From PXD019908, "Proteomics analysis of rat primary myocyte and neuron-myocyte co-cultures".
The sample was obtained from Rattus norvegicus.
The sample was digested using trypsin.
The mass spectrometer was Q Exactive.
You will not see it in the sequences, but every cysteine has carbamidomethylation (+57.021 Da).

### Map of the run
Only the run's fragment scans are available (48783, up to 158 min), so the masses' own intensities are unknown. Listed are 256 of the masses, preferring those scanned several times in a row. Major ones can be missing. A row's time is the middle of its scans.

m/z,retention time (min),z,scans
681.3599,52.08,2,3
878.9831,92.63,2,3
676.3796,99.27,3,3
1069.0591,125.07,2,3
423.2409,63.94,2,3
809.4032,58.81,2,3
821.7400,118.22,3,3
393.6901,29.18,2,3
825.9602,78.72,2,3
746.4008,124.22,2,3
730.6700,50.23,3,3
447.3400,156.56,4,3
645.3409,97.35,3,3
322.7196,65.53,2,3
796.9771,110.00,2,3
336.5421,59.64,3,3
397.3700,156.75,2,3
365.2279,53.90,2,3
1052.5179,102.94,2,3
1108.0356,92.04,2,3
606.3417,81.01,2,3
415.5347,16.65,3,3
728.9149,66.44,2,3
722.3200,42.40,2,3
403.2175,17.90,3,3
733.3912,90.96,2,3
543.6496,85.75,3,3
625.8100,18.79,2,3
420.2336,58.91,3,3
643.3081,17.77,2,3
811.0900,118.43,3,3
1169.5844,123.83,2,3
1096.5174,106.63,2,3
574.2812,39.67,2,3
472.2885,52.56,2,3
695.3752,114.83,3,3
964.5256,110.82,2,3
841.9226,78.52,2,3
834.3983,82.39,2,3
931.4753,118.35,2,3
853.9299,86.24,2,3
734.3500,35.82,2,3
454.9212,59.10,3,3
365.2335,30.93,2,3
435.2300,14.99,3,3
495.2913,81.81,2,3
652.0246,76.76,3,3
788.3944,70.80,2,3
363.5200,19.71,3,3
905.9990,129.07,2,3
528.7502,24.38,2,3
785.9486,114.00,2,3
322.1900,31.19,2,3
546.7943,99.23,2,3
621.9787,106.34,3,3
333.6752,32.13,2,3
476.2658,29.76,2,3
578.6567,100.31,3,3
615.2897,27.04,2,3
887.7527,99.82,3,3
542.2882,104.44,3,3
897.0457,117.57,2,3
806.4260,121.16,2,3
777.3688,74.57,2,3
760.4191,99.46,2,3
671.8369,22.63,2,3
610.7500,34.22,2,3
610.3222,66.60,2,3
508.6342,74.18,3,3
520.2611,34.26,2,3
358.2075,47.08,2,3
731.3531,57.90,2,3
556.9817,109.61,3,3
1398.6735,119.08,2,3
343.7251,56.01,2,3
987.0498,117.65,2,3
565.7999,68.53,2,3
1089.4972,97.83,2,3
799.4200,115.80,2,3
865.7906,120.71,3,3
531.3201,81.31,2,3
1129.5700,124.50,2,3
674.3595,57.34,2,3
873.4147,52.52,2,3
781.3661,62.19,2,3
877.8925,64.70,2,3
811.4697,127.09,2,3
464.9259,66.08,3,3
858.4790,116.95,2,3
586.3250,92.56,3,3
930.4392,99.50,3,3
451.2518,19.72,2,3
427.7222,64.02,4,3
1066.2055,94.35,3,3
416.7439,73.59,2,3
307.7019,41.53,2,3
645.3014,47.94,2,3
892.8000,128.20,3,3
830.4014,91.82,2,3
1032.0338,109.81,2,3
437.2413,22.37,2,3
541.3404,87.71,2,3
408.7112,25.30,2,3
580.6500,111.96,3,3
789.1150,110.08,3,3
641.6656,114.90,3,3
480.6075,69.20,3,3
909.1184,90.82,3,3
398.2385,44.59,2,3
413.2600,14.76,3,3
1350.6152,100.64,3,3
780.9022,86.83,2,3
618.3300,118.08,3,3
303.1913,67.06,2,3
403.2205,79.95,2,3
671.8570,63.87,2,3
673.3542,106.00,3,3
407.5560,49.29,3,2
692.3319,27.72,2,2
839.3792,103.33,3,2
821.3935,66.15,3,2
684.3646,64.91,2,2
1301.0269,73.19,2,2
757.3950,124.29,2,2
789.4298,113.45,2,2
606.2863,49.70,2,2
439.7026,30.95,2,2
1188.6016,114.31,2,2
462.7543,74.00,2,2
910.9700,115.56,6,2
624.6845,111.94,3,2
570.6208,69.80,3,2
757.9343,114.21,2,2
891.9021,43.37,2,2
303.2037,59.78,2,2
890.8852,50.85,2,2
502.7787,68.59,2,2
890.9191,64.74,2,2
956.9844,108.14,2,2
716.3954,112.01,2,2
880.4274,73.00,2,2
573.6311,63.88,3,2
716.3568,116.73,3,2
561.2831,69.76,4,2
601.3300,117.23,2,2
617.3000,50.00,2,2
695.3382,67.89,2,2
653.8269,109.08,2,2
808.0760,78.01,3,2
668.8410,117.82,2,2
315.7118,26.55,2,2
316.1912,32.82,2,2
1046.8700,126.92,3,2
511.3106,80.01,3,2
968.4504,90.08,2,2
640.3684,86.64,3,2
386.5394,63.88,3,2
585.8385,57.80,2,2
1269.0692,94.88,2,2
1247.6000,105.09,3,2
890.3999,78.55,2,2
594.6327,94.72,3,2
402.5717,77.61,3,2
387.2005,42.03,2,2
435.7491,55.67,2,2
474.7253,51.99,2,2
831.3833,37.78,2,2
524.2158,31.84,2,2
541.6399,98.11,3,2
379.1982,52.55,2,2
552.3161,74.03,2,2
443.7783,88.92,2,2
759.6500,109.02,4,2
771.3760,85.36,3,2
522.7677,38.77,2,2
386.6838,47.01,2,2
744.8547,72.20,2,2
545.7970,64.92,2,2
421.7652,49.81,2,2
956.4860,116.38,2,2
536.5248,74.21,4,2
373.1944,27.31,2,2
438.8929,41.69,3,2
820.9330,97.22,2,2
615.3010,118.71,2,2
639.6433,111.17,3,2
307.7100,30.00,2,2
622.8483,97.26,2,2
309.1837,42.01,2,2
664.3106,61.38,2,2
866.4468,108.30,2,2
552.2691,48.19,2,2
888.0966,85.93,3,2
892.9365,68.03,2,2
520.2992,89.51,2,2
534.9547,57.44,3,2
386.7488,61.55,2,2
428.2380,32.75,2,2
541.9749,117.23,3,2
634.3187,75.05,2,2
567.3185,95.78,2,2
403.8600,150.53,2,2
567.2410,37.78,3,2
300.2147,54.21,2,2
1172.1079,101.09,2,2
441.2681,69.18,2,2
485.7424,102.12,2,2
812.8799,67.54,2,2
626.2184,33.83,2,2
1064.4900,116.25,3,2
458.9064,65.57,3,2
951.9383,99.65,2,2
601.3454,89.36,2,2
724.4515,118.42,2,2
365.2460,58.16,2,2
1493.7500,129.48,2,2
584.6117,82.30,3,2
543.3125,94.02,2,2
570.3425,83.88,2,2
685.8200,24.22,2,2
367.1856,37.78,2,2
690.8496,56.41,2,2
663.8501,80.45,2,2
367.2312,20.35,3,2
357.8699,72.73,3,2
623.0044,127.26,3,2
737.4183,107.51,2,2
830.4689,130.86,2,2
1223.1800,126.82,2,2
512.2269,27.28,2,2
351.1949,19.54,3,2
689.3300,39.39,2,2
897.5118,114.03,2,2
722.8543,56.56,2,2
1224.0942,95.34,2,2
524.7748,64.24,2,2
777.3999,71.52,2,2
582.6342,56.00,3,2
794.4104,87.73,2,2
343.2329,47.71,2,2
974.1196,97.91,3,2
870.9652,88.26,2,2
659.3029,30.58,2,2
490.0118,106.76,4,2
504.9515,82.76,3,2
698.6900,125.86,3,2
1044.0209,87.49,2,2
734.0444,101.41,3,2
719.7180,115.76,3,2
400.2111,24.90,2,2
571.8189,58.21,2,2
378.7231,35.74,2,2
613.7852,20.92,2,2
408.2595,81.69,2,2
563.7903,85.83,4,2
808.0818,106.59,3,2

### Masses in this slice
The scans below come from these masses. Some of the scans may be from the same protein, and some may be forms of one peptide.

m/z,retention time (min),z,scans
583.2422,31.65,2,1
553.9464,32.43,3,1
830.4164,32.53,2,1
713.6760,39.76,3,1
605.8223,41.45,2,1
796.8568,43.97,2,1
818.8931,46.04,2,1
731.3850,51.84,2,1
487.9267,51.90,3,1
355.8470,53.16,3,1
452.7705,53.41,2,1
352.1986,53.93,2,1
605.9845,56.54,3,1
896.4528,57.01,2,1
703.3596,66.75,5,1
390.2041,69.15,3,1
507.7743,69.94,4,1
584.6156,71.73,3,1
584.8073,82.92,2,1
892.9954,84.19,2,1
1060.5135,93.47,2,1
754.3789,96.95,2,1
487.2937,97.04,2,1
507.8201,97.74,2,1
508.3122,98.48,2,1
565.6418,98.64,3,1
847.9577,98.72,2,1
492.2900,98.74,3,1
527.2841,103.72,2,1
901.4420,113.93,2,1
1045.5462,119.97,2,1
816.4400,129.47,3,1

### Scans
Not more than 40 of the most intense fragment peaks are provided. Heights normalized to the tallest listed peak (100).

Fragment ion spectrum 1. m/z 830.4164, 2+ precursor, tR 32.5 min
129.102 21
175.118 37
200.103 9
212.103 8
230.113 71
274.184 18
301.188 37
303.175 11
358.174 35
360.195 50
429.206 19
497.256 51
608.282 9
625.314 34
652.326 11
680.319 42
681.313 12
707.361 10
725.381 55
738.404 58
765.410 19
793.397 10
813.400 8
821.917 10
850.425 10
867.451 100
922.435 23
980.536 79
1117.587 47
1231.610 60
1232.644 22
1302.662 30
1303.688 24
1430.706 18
Fragment annotation: 175.118 y1, 200.103 int QA, 212.103 b2-H2O, 230.113 b2, 303.175 y2, 358.174 b3, 360.195 y3, 429.206 b4, 497.256 y4, 608.282 y5-NH3, 625.314 y5, 680.319 b6, 707.361 y12-NH3++, 738.404 y6, 793.397 b7, 821.917 precursor-NH3++, 850.425 y7-NH3, 867.451 y7, 922.435 b8, 980.536 y8, 1117.587 y9, 1231.610 y10, 1302.662 y11, 1430.706 y12
Likeliest peptide: TQQANHIELQHGQR
Confidence in the match: very high
Other candidates: n/a
From: Beta-mannosidase (Manba, Q4FZV0)

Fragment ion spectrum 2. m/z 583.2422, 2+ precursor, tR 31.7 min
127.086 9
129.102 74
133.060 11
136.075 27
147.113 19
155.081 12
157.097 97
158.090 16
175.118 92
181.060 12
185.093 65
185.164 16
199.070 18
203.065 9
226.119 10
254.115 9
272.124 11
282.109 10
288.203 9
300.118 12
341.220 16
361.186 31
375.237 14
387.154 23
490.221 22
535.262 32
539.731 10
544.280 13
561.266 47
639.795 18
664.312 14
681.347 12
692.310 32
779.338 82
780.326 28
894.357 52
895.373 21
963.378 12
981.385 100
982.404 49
Fragment annotation: 157.097 a2, 158.090 y1-NH3, 175.118 y1, 185.093 b2, 203.065 int SD, 254.115 b3-H2O, 272.124 b3, 282.109 int PSD-H2O, 300.118 int PSD, 361.186 y3, 387.154 b4, 490.221 y4, 539.731 y10++, 561.266 y5, 692.310 y6, 779.338 y7, 894.357 y8, 963.378 y9-H2O, 981.385 y9
Likeliest peptide: SPSDSMAEGER
Confidence in the match: very high
Other candidates: n/a
From: A-kinase anchor protein 2 (Akap2, Q5U301)

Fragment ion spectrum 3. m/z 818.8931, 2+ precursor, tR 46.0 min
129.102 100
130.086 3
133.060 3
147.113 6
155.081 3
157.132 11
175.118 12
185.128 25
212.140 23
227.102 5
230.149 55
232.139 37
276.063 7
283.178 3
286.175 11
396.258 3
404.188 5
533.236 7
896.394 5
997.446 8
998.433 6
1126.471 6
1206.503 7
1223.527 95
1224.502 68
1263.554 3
Fragment annotation: 157.132 a2, 175.118 y1, 185.128 b2, 212.140 int TK-H2O, 227.102 int PE, 230.149 int TK, 232.139 y2, 286.175 b3, 396.258 b4-H2O, 404.188 y4, 533.236 y5, 1126.471 y10, 1206.503 y11-NH3, 1223.527 y11
Likeliest peptide: LATKPETSFEEGDGR
Confidence in the match: very high
Other candidates: n/a
From: PPFIA binding protein 1 (Ppfibp1, A0A8I6ATF2)

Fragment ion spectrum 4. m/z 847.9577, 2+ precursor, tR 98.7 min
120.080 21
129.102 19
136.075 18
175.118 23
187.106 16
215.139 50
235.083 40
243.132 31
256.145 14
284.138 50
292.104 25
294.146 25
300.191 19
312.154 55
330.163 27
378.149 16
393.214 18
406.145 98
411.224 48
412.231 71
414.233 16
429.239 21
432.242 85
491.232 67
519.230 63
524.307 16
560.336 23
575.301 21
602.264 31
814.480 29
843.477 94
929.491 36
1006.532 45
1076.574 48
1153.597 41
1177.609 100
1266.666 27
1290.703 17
Fragment annotation: 120.080 Imm-F, 129.102 y1-H2O, 136.075 Imm-Y, 187.106 int SV, 215.139 a2, 243.132 b2, 256.145 int PW-CO, 284.138 int PW, 300.191 int LSV, 312.154 b3-H2O, 330.163 b3, 411.224 b4-H2O, 412.231 int PWK, 414.233 y4-H2O, 429.239 b4, 432.242 y4, 524.307 b5-H2O, 560.336 y5, 843.477 y7, 1006.532 y8, 1153.597 y9, 1266.666 y10
Likeliest peptide: ELSVLFYPWKPTSK
Confidence in the match: very high
Other candidates: n/a
From: Beta-mannosidase (Manba, Q4FZV0)

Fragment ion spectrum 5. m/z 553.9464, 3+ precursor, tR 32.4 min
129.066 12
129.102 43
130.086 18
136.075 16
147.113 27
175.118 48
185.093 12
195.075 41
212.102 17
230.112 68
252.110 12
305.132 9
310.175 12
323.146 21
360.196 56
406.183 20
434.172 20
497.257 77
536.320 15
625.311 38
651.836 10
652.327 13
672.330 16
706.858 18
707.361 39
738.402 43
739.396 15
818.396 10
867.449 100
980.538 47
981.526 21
The same neutral mass as scan 1, in a different charge state and at about the same time. Shared peaks include that scan's b2, y1, y3, y4, y5, y6, y7 and y8.
Fragment annotation: 175.118 y1, 212.102 b2-H2O, 230.112 b2, 252.110 int NH, 323.146 int ANH, 360.196 y3, 497.257 y4, 625.311 y5, 651.836 y11++, 706.858 y12-H2O++, 707.361 y12-NH3++, 738.402 y6, 867.449 y7, 980.538 y8
Likeliest peptide: TQQANHIELQHGQR
Confidence in the match: very high
Other candidates: n/a
From: Beta-mannosidase (Manba, Q4FZV0)

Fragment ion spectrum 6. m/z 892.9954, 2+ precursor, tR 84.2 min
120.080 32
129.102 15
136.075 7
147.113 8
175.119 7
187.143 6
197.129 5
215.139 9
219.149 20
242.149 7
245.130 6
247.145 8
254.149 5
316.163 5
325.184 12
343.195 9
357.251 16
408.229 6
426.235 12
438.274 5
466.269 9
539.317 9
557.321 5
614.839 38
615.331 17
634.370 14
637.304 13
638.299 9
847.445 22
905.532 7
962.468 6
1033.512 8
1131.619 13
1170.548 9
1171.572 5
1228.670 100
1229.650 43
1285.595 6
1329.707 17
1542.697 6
Fragment annotation: 175.119 y1, 187.143 int LT-CO, 197.129 int LT-H2O, 215.139 int LT, 242.149 b3, 325.184 b4-H2O, 343.195 b4, 438.274 b5-H2O, 466.269 y4, 539.317 b6-H2O, 557.321 b6, 614.839 y12++, 634.370 y6, 905.532 y9, 1131.619 y11, 1228.670 y12, 1329.707 y13
Likeliest peptide: AGLTLTPPEGTLPAPPPR
Confidence in the match: very high
Other candidates: n/a
From: V-type proton ATPase subunit a (Tcirg1, A0A8I5ZND3)

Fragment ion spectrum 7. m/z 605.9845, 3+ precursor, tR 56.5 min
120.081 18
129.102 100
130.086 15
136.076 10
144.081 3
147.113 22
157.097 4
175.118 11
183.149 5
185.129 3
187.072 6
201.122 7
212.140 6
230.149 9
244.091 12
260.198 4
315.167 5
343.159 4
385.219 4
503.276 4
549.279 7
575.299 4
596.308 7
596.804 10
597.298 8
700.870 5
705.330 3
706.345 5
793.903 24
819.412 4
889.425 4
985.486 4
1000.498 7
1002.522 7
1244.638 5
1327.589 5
Fragment annotation: 129.102 y1-H2O, 130.086 y1-NH3, 147.113 y1, 212.140 b2-H2O, 230.149 b2, 244.091 int GEG, 260.198 y2, 315.167 int KGE, 343.159 int GEGV, 385.219 int LDR, 503.276 y4, 700.870 y12++, 793.903 y14++, 889.425 y7, 985.486 y8-NH3, 1002.522 y8, 1244.638 y10
Likeliest peptide: TKGEGVEILDRDENIK
Confidence in the match: very high
Other candidates: n/a
From: PPFIA binding protein 1 (Ppfibp1, A0A8I6ATF2)

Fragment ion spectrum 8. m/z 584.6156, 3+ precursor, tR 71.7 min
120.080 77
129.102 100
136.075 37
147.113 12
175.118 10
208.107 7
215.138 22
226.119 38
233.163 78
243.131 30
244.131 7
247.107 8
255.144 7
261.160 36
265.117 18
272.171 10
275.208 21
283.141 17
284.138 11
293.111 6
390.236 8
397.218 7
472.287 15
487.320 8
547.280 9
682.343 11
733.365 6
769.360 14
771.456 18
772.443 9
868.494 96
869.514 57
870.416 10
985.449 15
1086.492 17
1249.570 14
Fragment annotation: 120.080 Imm-F, 129.102 y1-H2O, 136.075 Imm-Y, 147.113 y1, 233.163 a2, 244.131 int DK, 247.107 int YT-H2O, 261.160 b2, 265.117 int YT, 275.208 y2, 293.111 int EY, 390.236 y3, 682.343 y5, 870.416 y7, 985.449 y8, 1086.492 y9, 1249.570 y10
Likeliest peptide: LFLEYTDTSYEDKK
Confidence in the match: very high
Other candidates: n/a
From: Glutathione S-transferase Mu 2 (Gstm2, P08010)

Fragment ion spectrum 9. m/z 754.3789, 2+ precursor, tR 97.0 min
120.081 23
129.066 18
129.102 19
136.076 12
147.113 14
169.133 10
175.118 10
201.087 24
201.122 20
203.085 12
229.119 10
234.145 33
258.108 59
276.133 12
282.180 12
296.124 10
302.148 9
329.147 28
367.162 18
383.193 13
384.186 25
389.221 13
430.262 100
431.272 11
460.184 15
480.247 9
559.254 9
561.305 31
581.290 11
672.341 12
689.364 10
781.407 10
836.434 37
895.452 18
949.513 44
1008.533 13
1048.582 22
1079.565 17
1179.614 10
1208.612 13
Fragment annotation: 120.081 Imm-F, 129.066 b2, 129.102 y1-H2O, 147.113 y1, 201.087 int EA, 203.085 int AM, 234.145 y2, 258.108 b3, 276.133 int FQ, 329.147 b4, 389.221 int LFQ, 430.262 y4, 460.184 b5, 559.254 b6, 561.305 y5, 672.341 b7, 689.364 y6, 836.434 y7, 949.513 y8, 1048.582 y9, 1179.614 y10
Likeliest peptide: AGEAMVLFQMPVSK
Confidence in the match: high
Other candidates: n/a
From: Beta-mannosidase (Manba, Q4FZV0)
Probably co-isolated: LSVEALNSLTGEFK [z=2] - 201.122 b2, 480.247 y4, 581.290 y5, 781.407 y7, 895.452 y8, 1008.533 y9, 1079.565 y10, 1208.612 y11

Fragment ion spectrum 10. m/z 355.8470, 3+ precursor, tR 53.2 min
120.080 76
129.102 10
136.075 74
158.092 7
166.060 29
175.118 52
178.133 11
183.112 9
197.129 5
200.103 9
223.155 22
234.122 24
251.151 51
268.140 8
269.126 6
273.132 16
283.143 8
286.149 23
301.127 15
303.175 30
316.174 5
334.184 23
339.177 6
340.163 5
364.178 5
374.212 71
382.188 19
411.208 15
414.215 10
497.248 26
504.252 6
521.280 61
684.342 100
Fragment annotation: 120.080 Imm-F, 136.075 Imm-Y, 158.092 y1-NH3, 175.118 y1, 200.103 int AQ, 223.155 int LH-CO, 251.151 int LH, 273.132 b4++, 286.149 y2-NH3, 301.127 int HY, 303.175 y2, 364.178 b3-H2O, 374.212 y3, 382.188 b3, 411.208 y6++, 504.252 y4-NH3, 521.280 y4, 684.342 y5
Likeliest peptide: MLHYFAQR
Confidence in the match: very high
Other candidates: n/a
From: Beta-mannosidase (Manba, Q4FZV0)

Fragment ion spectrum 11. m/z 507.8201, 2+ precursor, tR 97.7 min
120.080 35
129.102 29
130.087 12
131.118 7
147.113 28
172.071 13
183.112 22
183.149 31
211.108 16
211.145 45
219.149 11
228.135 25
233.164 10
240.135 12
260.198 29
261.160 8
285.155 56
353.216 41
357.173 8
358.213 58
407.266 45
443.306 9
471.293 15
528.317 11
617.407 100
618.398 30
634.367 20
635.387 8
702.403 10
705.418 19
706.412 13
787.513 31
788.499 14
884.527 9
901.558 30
Fragment annotation: 120.080 Imm-F, 129.102 y1-H2O, 130.087 y1-NH3, 147.113 y1, 172.071 int NG, 183.149 int LP-CO, 211.108 b2-NH3, 211.145 int LP, 228.135 b2, 233.164 int IF-CO, 260.198 y2, 261.160 int IF, 285.155 b3, 358.213 int PIF, 407.266 y3, 617.407 y5, 787.513 y7, 884.527 y8-NH3, 901.558 y8
Likeliest peptide: INGLPIFLK
Confidence in the match: very high
Other candidates: n/a
From: Beta-mannosidase (Manba, Q4FZV0)

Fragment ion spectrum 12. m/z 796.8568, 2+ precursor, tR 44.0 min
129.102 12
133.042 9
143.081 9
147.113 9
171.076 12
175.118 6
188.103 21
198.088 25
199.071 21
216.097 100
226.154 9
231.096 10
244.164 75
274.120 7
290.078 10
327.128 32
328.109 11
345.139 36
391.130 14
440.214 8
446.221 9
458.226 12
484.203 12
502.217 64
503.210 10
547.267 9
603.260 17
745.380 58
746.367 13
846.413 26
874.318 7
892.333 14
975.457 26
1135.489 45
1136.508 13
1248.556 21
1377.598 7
Fragment annotation: 129.102 y1-H2O, 133.042 Imm-C(cam), 147.113 y1, 188.103 a2, 198.088 b2-H2O, 199.071 b2-NH3, 216.097 b2, 226.154 y2-H2O, 231.096 int TE, 244.164 y2, 274.120 int LC, 290.078 int CE, 327.128 b3-H2O, 328.109 b3-NH3, 345.139 b3, 440.214 b4-H2O, 446.221 y4, 458.226 b4, 547.267 y5, 745.380 y7, 846.413 y8, 975.457 y9, 1135.489 y10, 1248.556 y11, 1377.598 y12
Likeliest peptide: NTELCETPTTSDPK
Confidence in the match: very high
Other candidates: n/a
From: UBX domain-containing protein 4 (Ubxn4, Q5HZY0)

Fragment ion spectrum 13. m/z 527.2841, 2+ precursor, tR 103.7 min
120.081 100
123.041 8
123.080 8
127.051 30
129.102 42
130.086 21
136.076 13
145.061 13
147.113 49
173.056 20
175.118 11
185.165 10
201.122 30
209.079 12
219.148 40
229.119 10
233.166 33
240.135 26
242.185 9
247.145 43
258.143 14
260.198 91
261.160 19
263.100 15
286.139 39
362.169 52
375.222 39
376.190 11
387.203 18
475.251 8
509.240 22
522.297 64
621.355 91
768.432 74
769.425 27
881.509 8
Fragment annotation: 120.081 Imm-F, 129.102 y1-H2O, 130.086 y1-NH3, 145.061 a2, 147.113 y1, 173.056 b2, 201.122 int DL-CO, 219.148 int FV-CO, 229.119 int DL, 233.166 int LF-CO, 242.185 y2-H2O, 247.145 int FV, 258.143 a3, 260.198 y2, 261.160 int LF, 263.100 int FD, 286.139 b3, 362.169 int VFD, 375.222 y3, 475.251 int DLFV, 509.240 int FVFD, 522.297 y4, 621.355 y5, 768.432 y6, 881.509 y7
Likeliest peptide: GDLFVFDLK
Confidence in the match: very high
Other candidates: n/a
From: Beta-mannosidase (Manba, Q4FZV0)

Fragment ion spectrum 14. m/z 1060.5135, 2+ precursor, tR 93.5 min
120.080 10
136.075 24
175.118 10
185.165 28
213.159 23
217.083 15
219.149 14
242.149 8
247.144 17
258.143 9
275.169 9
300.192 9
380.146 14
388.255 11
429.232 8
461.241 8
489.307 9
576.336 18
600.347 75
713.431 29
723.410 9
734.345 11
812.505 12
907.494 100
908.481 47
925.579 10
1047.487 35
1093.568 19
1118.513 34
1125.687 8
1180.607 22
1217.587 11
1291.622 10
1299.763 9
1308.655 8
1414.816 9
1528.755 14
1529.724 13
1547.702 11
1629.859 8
Fragment annotation: 120.080 Imm-F, 136.075 Imm-Y, 185.165 a2, 213.159 b2, 217.083 int SE, 242.149 int LQ, 258.143 y2-NH3, 275.169 y2, 300.192 b3, 380.146 int SEY, 388.255 y3, 429.232 b4, 489.307 y4, 576.336 y5, 723.410 y6, 907.494 y8, 1093.568 y9, 1180.607 y10, 1291.622 y11-NH3, 1308.655 y11, 1528.755 y13
Likeliest peptide: LVSEYGYQSWPSFSTLQK
Confidence in the match: very high
Other candidates: n/a
From: Beta-mannosidase (Manba, Q4FZV0)
Probably co-isolated: YSIQNTDSSSLLVIPQVTR [z=2] - 175.118 y1, 600.347 y5, 713.431 y6, 812.505 y7, 925.579 y8, 1299.763 y12

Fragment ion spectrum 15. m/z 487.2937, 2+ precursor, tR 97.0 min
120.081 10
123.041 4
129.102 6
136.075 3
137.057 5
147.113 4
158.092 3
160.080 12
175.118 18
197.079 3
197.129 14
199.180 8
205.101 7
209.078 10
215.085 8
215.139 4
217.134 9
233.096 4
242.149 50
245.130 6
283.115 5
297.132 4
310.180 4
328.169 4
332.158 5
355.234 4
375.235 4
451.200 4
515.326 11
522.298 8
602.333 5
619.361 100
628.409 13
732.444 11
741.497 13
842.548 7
Fragment annotation: 120.081 Imm-F, 158.092 y1-NH3, 175.118 y1, 217.134 int PF-CO, 242.149 b3, 245.130 int PF, 310.180 y5++, 332.158 int PFS, 355.234 b4, 375.235 y3, 522.298 y4, 602.333 y5-NH3, 619.361 y5, 732.444 y6
Likeliest peptide: GALLPFSLR
Confidence in the match: very high
Other candidates: n/a
From: Exocyst complex component 2 (Exoc2, O54921)

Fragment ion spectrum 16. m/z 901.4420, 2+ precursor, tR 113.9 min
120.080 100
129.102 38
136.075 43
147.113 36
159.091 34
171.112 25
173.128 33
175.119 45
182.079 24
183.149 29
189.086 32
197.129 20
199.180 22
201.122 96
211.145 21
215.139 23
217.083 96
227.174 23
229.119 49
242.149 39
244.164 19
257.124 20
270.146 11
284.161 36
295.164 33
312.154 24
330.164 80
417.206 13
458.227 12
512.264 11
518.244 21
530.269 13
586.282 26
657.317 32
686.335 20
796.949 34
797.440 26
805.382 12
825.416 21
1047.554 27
Fragment annotation: 120.080 Imm-F, 136.075 Imm-Y, 182.079 y1, 189.086 a2, 217.083 b2, 295.164 y2, 312.154 b3-H2O, 330.164 b3, 458.227 b4, 586.282 b5, 657.317 b6
Likeliest peptide: SELQQAFSVTSLTDLY
Confidence in the match: high
Other candidates: n/a
From: Beta-mannosidase (Manba, Q4FZV0)

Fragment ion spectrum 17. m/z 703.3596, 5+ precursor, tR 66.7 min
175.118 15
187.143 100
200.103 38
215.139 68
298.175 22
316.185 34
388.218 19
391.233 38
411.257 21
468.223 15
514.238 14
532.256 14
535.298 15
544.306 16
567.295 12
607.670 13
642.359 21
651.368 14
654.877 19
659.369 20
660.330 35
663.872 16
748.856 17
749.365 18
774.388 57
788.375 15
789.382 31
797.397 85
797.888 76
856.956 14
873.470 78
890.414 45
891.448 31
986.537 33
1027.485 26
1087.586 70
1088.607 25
Fragment annotation: 175.118 y1, 200.103 b2, 468.223 int PPMAA, 514.238 y9++, 535.298 b9++, 567.295 int PPMAAV, 660.330 y6, 663.872 b12++, 748.856 y14++, 788.375 y15-H2O++, 789.382 y7, 797.397 y15++, 890.414 y8, 1027.485 y9
Likeliest peptide: AQLHQLQLHSAVLGQSHAPPMAAVHTEGPTTER
Confidence in the match: high
Other candidates: n/a
From: V-type proton ATPase subunit a (Tcirg1, A0A8I5ZND3)

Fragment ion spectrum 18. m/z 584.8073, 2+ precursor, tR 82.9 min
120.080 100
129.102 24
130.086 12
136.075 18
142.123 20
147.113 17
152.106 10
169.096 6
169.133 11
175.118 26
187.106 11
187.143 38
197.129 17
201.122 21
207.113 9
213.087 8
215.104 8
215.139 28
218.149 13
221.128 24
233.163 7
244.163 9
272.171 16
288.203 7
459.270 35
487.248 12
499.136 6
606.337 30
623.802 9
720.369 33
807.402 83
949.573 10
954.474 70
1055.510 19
Fragment annotation: 120.080 Imm-F, 175.118 y1, 187.143 a2, 197.129 b2-H2O, 215.139 b2, 288.203 y2, 459.270 y4, 606.337 y5, 720.369 y6, 807.402 y7, 954.474 y8, 1055.510 y9
Likeliest peptide: LTFSNFGNLR
Confidence in the match: very high
Other candidates: n/a
From: PPFIA binding protein 1 (Ppfibp1, A0A8I6ATF2)

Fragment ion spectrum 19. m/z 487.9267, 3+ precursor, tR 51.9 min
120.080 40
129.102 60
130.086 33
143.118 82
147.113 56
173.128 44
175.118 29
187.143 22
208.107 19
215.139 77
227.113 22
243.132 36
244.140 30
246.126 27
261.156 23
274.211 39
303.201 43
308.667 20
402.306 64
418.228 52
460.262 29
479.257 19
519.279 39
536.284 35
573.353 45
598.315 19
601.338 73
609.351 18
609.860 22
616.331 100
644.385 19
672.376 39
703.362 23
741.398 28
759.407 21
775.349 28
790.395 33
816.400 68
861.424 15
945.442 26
Fragment annotation: 120.080 Imm-F, 129.102 y1-H2O, 130.086 y1-NH3, 147.113 y1, 227.113 b2-NH3, 244.140 b2, 261.156 int FI, 303.201 y3, 308.667 y6++, 418.228 y4, 479.257 y10-NH3++, 519.279 y5, 598.315 y6-H2O, 601.338 b5, 616.331 y6, 644.385 a6, 672.376 b6, 703.362 y7, 741.398 b7-H2O, 759.407 b7, 790.395 y8, 861.424 y9
Likeliest peptide: SRPFIASSPTN(+0.98)GVK
Confidence in the match: very high
Other candidates: n/a
From: Beta-mannosidase (Manba, Q4FZV0)

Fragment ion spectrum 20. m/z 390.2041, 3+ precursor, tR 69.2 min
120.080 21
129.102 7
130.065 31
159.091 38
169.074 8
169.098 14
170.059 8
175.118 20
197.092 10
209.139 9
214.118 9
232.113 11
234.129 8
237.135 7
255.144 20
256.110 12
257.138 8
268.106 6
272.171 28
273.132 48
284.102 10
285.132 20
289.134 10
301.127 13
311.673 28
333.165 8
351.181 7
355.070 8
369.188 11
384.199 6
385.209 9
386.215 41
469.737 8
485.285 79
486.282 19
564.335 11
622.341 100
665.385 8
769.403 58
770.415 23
Fragment annotation: 120.080 Imm-F, 159.091 Imm-W, 175.118 y1, 197.092 b2-NH3, 209.139 int HV-CO, 214.118 b2, 237.135 int HV, 255.144 y2-NH3, 257.138 int FH-CO, 272.171 y2, 273.132 int NW-CO, 285.132 int FH, 301.127 int NW, 311.673 y5++, 369.188 y3-NH3, 384.199 precursor-H2O+++, 385.209 y6++, 386.215 y3, 469.737 y7-NH3++, 485.285 y4, 622.341 y5, 769.403 y6
Likeliest peptide: VNWFHVNPR
Confidence in the match: very high
Other candidates: n/a
From: Beta-mannosidase (Manba, Q4FZV0)

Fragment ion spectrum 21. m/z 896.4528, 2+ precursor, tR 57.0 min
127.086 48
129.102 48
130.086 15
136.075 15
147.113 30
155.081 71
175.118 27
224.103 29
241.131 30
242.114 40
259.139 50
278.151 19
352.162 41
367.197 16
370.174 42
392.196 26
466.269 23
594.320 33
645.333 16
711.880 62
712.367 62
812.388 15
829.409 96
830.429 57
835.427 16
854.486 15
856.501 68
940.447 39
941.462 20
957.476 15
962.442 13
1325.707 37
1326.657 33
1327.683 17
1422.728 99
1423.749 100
Fragment annotation: 127.086 a2, 129.102 y1-H2O, 130.086 y1-NH3, 147.113 y1, 155.081 b2, 224.103 b3-H2O, 242.114 b3, 278.151 y2, 352.162 b4-H2O, 367.197 int PPTA, 370.174 b4, 392.196 y3, 594.320 int PPTAVQ, 645.333 y6, 711.880 y14++, 812.388 y8-NH3, 829.409 y8, 835.427 b9, 940.447 y9-NH3, 957.476 y9, 1325.707 y13, 1422.728 y14
Likeliest peptide: GPSQPPTAVQPSGPVNMK
Confidence in the match: very high
Other candidates: n/a
From: A-kinase anchor protein 2 (Akap2, Q5U301)

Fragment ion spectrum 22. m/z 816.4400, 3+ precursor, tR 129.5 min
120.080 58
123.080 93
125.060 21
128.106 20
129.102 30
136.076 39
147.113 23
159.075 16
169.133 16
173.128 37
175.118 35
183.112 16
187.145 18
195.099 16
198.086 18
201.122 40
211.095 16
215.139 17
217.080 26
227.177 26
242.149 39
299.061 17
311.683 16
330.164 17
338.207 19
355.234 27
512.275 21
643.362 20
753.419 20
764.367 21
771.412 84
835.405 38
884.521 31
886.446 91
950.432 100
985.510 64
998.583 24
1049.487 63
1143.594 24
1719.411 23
Fragment annotation: 173.128 a2, 175.118 y1, 183.112 b2-H2O, 201.122 b2, 330.164 int SEL, 355.234 int LLQ, 643.362 b6, 764.367 y6, 835.405 y7, 950.432 y8
Likeliest peptide: VTSELLQLLLQSAVDANM(+15.99)NTLR with an M+2 precursor
Confidence in the match: high
Other candidates: n/a
From: Beta-mannosidase (Manba, Q4FZV0)

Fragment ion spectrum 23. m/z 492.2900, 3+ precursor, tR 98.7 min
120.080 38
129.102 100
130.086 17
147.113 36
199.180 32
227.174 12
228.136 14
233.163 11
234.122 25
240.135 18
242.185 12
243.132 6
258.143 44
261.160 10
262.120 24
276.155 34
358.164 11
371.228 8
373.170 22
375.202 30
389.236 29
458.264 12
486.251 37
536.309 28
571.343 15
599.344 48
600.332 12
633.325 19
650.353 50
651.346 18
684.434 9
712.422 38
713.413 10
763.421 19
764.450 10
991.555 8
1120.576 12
Fragment annotation: 120.080 Imm-F, 129.102 y1-H2O, 130.086 y1-NH3, 147.113 y1, 199.180 a2, 227.174 b2, 228.136 int LN, 233.163 int FL-CO, 234.122 int NF-CO, 242.185 int LK, 243.132 int LE, 258.143 y2-H2O, 261.160 int FL, 262.120 int NF, 276.155 y2, 371.228 y3-H2O, 373.170 int KED, 375.202 int LNF, 389.236 y3, 486.251 int LKED, 536.309 y4, 571.343 a5, 599.344 b5, 633.325 y5-NH3, 650.353 y5, 712.422 b6, 763.421 y6, 991.555 y8, 1120.576 y9
Likeliest peptide: ILKEDILNFLEK
Confidence in the match: high
Other candidates: n/a
From: Dihydrolipoamide acetyltransferase component of pyruvate dehydrogenase complex (Dbt, F7EMY8)

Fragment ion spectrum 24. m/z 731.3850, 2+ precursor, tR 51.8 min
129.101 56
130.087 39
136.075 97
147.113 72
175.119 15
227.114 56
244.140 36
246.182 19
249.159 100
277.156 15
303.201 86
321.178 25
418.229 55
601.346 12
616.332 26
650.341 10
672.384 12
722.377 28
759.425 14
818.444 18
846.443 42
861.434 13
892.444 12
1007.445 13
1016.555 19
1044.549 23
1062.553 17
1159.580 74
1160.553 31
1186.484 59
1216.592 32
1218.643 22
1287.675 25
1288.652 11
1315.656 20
The same neutral mass as scan 19, at another charge and at about the same time. The peaks in common include scan 19's b5, b6, b7, y1, y3, y4, y6 and y9.
Fragment annotation: 129.101 y1-H2O, 130.087 y1-NH3, 147.113 y1, 227.114 b2-NH3, 244.140 b2, 246.182 y2, 303.201 y3, 418.229 y4, 601.346 b5, 616.332 y6, 672.384 b6, 722.377 precursor-H2O++, 759.425 b7, 846.443 b8, 861.434 y9, 1016.555 a10, 1044.549 b10, 1159.580 b11, 1216.592 b12, 1218.643 y12, 1287.675 a13, 1315.656 b13
Likeliest peptide: SRPFIASSPTN(+0.98)GVK
Confidence in the match: very high
Other candidates: n/a
From: Beta-mannosidase (Manba, Q4FZV0)

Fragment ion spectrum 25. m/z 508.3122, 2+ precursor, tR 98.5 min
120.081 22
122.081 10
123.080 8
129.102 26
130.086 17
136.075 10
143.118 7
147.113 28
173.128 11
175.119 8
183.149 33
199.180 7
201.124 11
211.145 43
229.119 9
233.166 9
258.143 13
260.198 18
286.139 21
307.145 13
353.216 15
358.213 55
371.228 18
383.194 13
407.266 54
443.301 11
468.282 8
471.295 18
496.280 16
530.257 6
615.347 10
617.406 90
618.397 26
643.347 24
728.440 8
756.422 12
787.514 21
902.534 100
Relative to scan 11, the neutral mass is about 0.98 Da heavier. Recurring here: that scan's y1, y2, y3, y5 and y7. Moved by the same mass: scan 11's b2 to 229.119, b3 to 286.139, y8 to 902.534.
Fragment annotation: 120.081 Imm-F, 129.102 y1-H2O, 130.086 y1-NH3, 147.113 y1, 183.149 int LP-CO, 201.124 a2, 211.145 int LP, 229.119 b2, 258.143 a3, 260.198 y2, 286.139 b3, 358.213 int PIF, 383.194 int N(+0.98)GLP, 407.266 y3, 468.282 a5, 471.295 int LPIF, 496.280 b5, 617.406 y5, 728.440 a7, 756.422 b7, 787.514 y7, 902.534 y8
Likeliest peptide: IN(+0.98)GLPIFLK
Confidence in the match: very high
Other candidates: n/a
From: Beta-mannosidase (Manba, Q4FZV0)

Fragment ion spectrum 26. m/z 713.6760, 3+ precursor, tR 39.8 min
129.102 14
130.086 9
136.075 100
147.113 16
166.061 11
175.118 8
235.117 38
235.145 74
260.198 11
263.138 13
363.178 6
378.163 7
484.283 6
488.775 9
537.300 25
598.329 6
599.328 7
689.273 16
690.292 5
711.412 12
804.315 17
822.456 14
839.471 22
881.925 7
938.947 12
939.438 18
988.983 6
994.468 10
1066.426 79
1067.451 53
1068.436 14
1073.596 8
Fragment annotation: 129.102 y1-H2O, 130.086 y1-NH3, 136.075 Imm-Y, 147.113 y1, 235.117 int PH, 235.145 a2, 260.198 y2, 263.138 b2, 363.178 int PHQ, 378.163 b3, 484.283 y4, 488.775 y8++, 537.300 y9++, 598.329 y5, 711.412 y6, 822.456 y7-NH3, 839.471 y7, 938.947 y16++, 1066.426 b9, 1073.596 y9
Likeliest peptide: YVDSSQDRDPHQLNSHLK
Confidence in the match: very high
Other candidates: n/a
From: Caveolin-2 (Cav2, Q2IBC5)

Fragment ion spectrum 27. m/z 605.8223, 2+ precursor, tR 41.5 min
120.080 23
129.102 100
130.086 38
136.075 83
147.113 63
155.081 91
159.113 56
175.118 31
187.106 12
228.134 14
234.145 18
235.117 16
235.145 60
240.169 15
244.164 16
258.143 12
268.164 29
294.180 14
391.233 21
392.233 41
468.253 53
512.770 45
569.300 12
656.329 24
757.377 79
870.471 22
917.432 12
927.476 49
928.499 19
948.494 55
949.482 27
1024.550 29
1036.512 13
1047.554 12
Fragment annotation: 129.102 y1-H2O, 130.086 y1-NH3, 147.113 y1, 155.081 int PG, 159.113 a2, 187.106 b2, 234.145 y2, 235.117 int PH, 268.164 int PGI, 468.253 y4, 512.770 y10++, 569.300 y5, 656.329 y6, 757.377 y7, 870.471 y8, 927.476 y9, 1024.550 y10
Likeliest peptide: SVPGITSTPHSK
Confidence in the match: very high
Other candidates: n/a
From: A-kinase anchor protein 2 (Akap2, Q5U301)

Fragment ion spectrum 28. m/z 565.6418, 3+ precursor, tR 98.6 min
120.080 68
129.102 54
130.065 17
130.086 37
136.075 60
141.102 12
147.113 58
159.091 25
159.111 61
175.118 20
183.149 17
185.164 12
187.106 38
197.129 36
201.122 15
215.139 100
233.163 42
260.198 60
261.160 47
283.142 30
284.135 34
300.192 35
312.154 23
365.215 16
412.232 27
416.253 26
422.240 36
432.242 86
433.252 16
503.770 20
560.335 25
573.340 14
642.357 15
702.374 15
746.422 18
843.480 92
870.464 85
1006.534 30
The same neutral mass as scan 4, in a different charge state and at about the same time. The peaks in common include that scan's y4, y5, y7 and y8.
Fragment annotation: 120.080 Imm-F, 129.102 y1-H2O, 130.086 y1-NH3, 136.075 Imm-Y, 147.113 y1, 159.091 Imm-W, 159.111 int SV-CO, 187.106 int SV, 201.122 int LS, 215.139 a2, 233.163 int LF-CO, 261.160 int LF, 300.192 int LSV, 312.154 b3-H2O, 412.232 int PWK, 422.240 y7++, 432.242 y4, 503.770 y8++, 560.335 y5, 746.422 y6, 843.480 y7, 1006.534 y8
Likeliest peptide: ELSVLFYPWKPTSK
Confidence in the match: high
Other candidates: n/a
From: Beta-mannosidase (Manba, Q4FZV0)

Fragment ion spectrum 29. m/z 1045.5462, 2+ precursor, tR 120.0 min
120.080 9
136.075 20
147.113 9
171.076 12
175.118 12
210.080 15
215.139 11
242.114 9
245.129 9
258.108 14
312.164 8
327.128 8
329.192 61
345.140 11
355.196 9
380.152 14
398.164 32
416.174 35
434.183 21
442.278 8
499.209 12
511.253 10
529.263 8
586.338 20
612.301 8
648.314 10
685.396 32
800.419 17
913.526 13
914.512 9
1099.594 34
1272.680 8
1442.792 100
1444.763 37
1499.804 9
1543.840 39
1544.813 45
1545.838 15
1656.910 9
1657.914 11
Fragment annotation: 120.080 Imm-F, 175.118 y1, 215.139 int IT, 245.129 int PF, 258.108 b3-H2O, 312.164 y3-NH3, 329.192 y3, 345.140 b4-H2O, 355.196 int GSIP, 416.174 b5-H2O, 434.183 b5, 442.278 y4, 529.263 b6-H2O, 586.338 y6, 648.314 b7, 685.396 y7, 800.419 y8, 913.526 y9, 1099.594 y10, 1272.680 b12-H2O, 1442.792 y13, 1543.840 y14, 1656.910 y15, 1657.914 y15 isotope
Likeliest peptide: SSTSAITPFVWLDVGSIPGR
Confidence in the match: very high
Other candidates: n/a
From: Beta-mannosidase (Manba, Q4FZV0)

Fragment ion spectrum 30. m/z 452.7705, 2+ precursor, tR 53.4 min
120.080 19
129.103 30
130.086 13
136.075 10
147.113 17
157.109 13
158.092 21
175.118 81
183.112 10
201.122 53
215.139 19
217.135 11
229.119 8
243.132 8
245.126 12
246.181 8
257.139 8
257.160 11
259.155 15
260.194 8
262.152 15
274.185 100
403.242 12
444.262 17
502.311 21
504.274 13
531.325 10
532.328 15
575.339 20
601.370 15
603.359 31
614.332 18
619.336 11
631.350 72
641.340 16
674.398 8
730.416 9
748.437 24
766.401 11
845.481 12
Fragment annotation: 120.080 Imm-F, 157.109 y1-H2O, 158.092 y1-NH3, 175.118 y1, 201.122 int VE-CO, 229.119 int VE, 257.160 y2-NH3, 274.185 y2, 403.242 b3, 444.262 precursor-NH3++, 502.311 b4, 601.370 y5, 603.359 a5, 614.332 b5-NH3, 631.350 b5, 730.416 b6, 748.437 y6
Likeliest peptide: RFVVEVR
Confidence in the match: very high
Other candidates: n/a
From: V-type proton ATPase subunit a (Tcirg1, A0A8I5ZND3)

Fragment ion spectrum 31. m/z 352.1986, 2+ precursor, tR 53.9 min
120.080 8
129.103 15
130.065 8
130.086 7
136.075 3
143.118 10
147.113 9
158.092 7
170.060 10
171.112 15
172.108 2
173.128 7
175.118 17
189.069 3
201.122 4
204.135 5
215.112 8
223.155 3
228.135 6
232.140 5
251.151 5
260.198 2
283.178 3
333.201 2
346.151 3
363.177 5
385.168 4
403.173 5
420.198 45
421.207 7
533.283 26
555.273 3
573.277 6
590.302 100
Fragment annotation: 143.118 a2, 158.092 y1-NH3, 171.112 b2, 175.118 y1, 189.069 int GM, 215.112 y2-NH3, 232.140 y2, 346.151 y3-NH3, 363.177 y3, 403.173 y4-NH3, 420.198 y4, 533.283 y5, 573.277 y6-NH3, 590.302 y6
Likeliest peptide: IGLGMGR
Confidence in the match: very high
Other candidates: n/a
From: V-type proton ATPase subunit a (Tcirg1, A0A8I5ZND3)

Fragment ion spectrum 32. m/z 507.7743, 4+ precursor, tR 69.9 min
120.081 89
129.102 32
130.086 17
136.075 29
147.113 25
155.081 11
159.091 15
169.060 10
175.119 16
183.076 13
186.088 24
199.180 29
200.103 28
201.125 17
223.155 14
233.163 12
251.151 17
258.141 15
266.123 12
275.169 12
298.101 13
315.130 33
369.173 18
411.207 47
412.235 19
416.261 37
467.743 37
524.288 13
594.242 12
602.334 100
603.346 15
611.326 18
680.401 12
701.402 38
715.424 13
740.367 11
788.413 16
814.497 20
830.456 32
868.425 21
Fragment annotation: 120.081 Imm-F, 129.102 y1-H2O, 130.086 y1-NH3, 147.113 y1, 223.155 a2, 251.151 b2, 258.141 y2-NH3, 275.169 y2, 411.207 b7++, 412.235 y3, 467.743 b8++, 524.288 b9++, 611.326 y5, 740.367 y6, 868.425 y8
Likeliest peptide: HLATHFNLLIGAEAQHQK
Confidence in the match: very high
Other candidates: n/a
From: PPFIA binding protein 1 (Ppfibp1, A0A8I6ATF2)

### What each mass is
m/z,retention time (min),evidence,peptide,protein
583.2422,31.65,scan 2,SPSDSMAEGER,Akap2
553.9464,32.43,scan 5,TQQANHIELQHGQR,Manba
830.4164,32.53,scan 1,TQQANHIELQHGQR,Manba
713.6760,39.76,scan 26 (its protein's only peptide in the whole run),YVDSSQDRDPHQLNSHLK,Cav2 (rests on one peptide)
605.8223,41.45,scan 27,SVPGITSTPHSK,Akap2
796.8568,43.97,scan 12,NTELCETPTTSDPK,Ubxn4
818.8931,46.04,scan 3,LATKPETSFEEGDGR,Ppfibp1
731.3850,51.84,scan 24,SRPFIASSPTN(+0.98)GVK,Manba
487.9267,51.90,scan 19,SRPFIASSPTN(+0.98)GVK,Manba
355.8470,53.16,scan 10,MLHYFAQR,Manba
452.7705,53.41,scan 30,RFVVEVR,Tcirg1
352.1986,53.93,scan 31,IGLGMGR,Tcirg1
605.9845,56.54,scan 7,TKGEGVEILDRDENIK,Ppfibp1
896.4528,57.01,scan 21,GPSQPPTAVQPSGPVNMK,Akap2
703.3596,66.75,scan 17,AQLHQLQLHSAVLGQSHAPPMAAVHTEGPTTER,Tcirg1
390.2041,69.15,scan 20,VNWFHVNPR,Manba
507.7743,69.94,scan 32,HLATHFNLLIGAEAQHQK,Ppfibp1
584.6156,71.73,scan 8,LFLEYTDTSYEDKK,Gstm2
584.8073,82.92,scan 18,LTFSNFGNLR,Ppfibp1
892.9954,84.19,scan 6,AGLTLTPPEGTLPAPPPR,Tcirg1
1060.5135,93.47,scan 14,LVSEYGYQSWPSFSTLQK,Manba
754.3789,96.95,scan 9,AGEAMVLFQMPVSK,Manba
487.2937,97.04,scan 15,GALLPFSLR,Exoc2
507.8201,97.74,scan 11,INGLPIFLK,Manba
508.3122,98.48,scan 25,IN(+0.98)GLPIFLK,Manba
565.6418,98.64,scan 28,ELSVLFYPWKPTSK,Manba
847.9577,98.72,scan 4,ELSVLFYPWKPTSK,Manba
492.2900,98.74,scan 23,ILKEDILNFLEK,Dbt
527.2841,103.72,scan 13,GDLFVFDLK,Manba
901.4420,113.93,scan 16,SELQQAFSVTSLTDLY,Manba
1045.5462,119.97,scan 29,SSTSAITPFVWLDVGSIPGR,Manba
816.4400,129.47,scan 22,VTSELLQLLLQSAVDANM(+15.99)NTLR with an M+2 precursor,Manba

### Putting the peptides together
- Scans 1, 4, 5, 9, 10, 11, 13, 14, 16, 19, 20, 22, 24, 25, 28 and 29: 12 peptides of Beta-mannosidase (Manba, Q4FZV0). These scans cover residues 260-273, 345-353, 367-388, 464-472, 499-512, 551-568, 679-686, 743-756, 812-840 and 852-881 of its 881 residues.
- Scans 2, 21 and 27: 3 peptides of A-kinase anchor protein 2 (Akap2, Q5U301). These scans cover residues 12-23, 120-130 and 665-682 of its 870 residues.
- Scans 3, 7, 18 and 32: 4 peptides of PPFIA binding protein 1 (Ppfibp1, A0A8I6ATF2). These scans cover residues 291-306, 438-452, 877-894 and 917-926 of its 1022 residues.
- Scans 6, 17, 30 and 31: 4 peptides of V-type proton ATPase subunit a (Tcirg1, A0A8I5ZND3). These scans cover residues 53-59, 78-95, 123-155 and 765-771 of its 837 residues.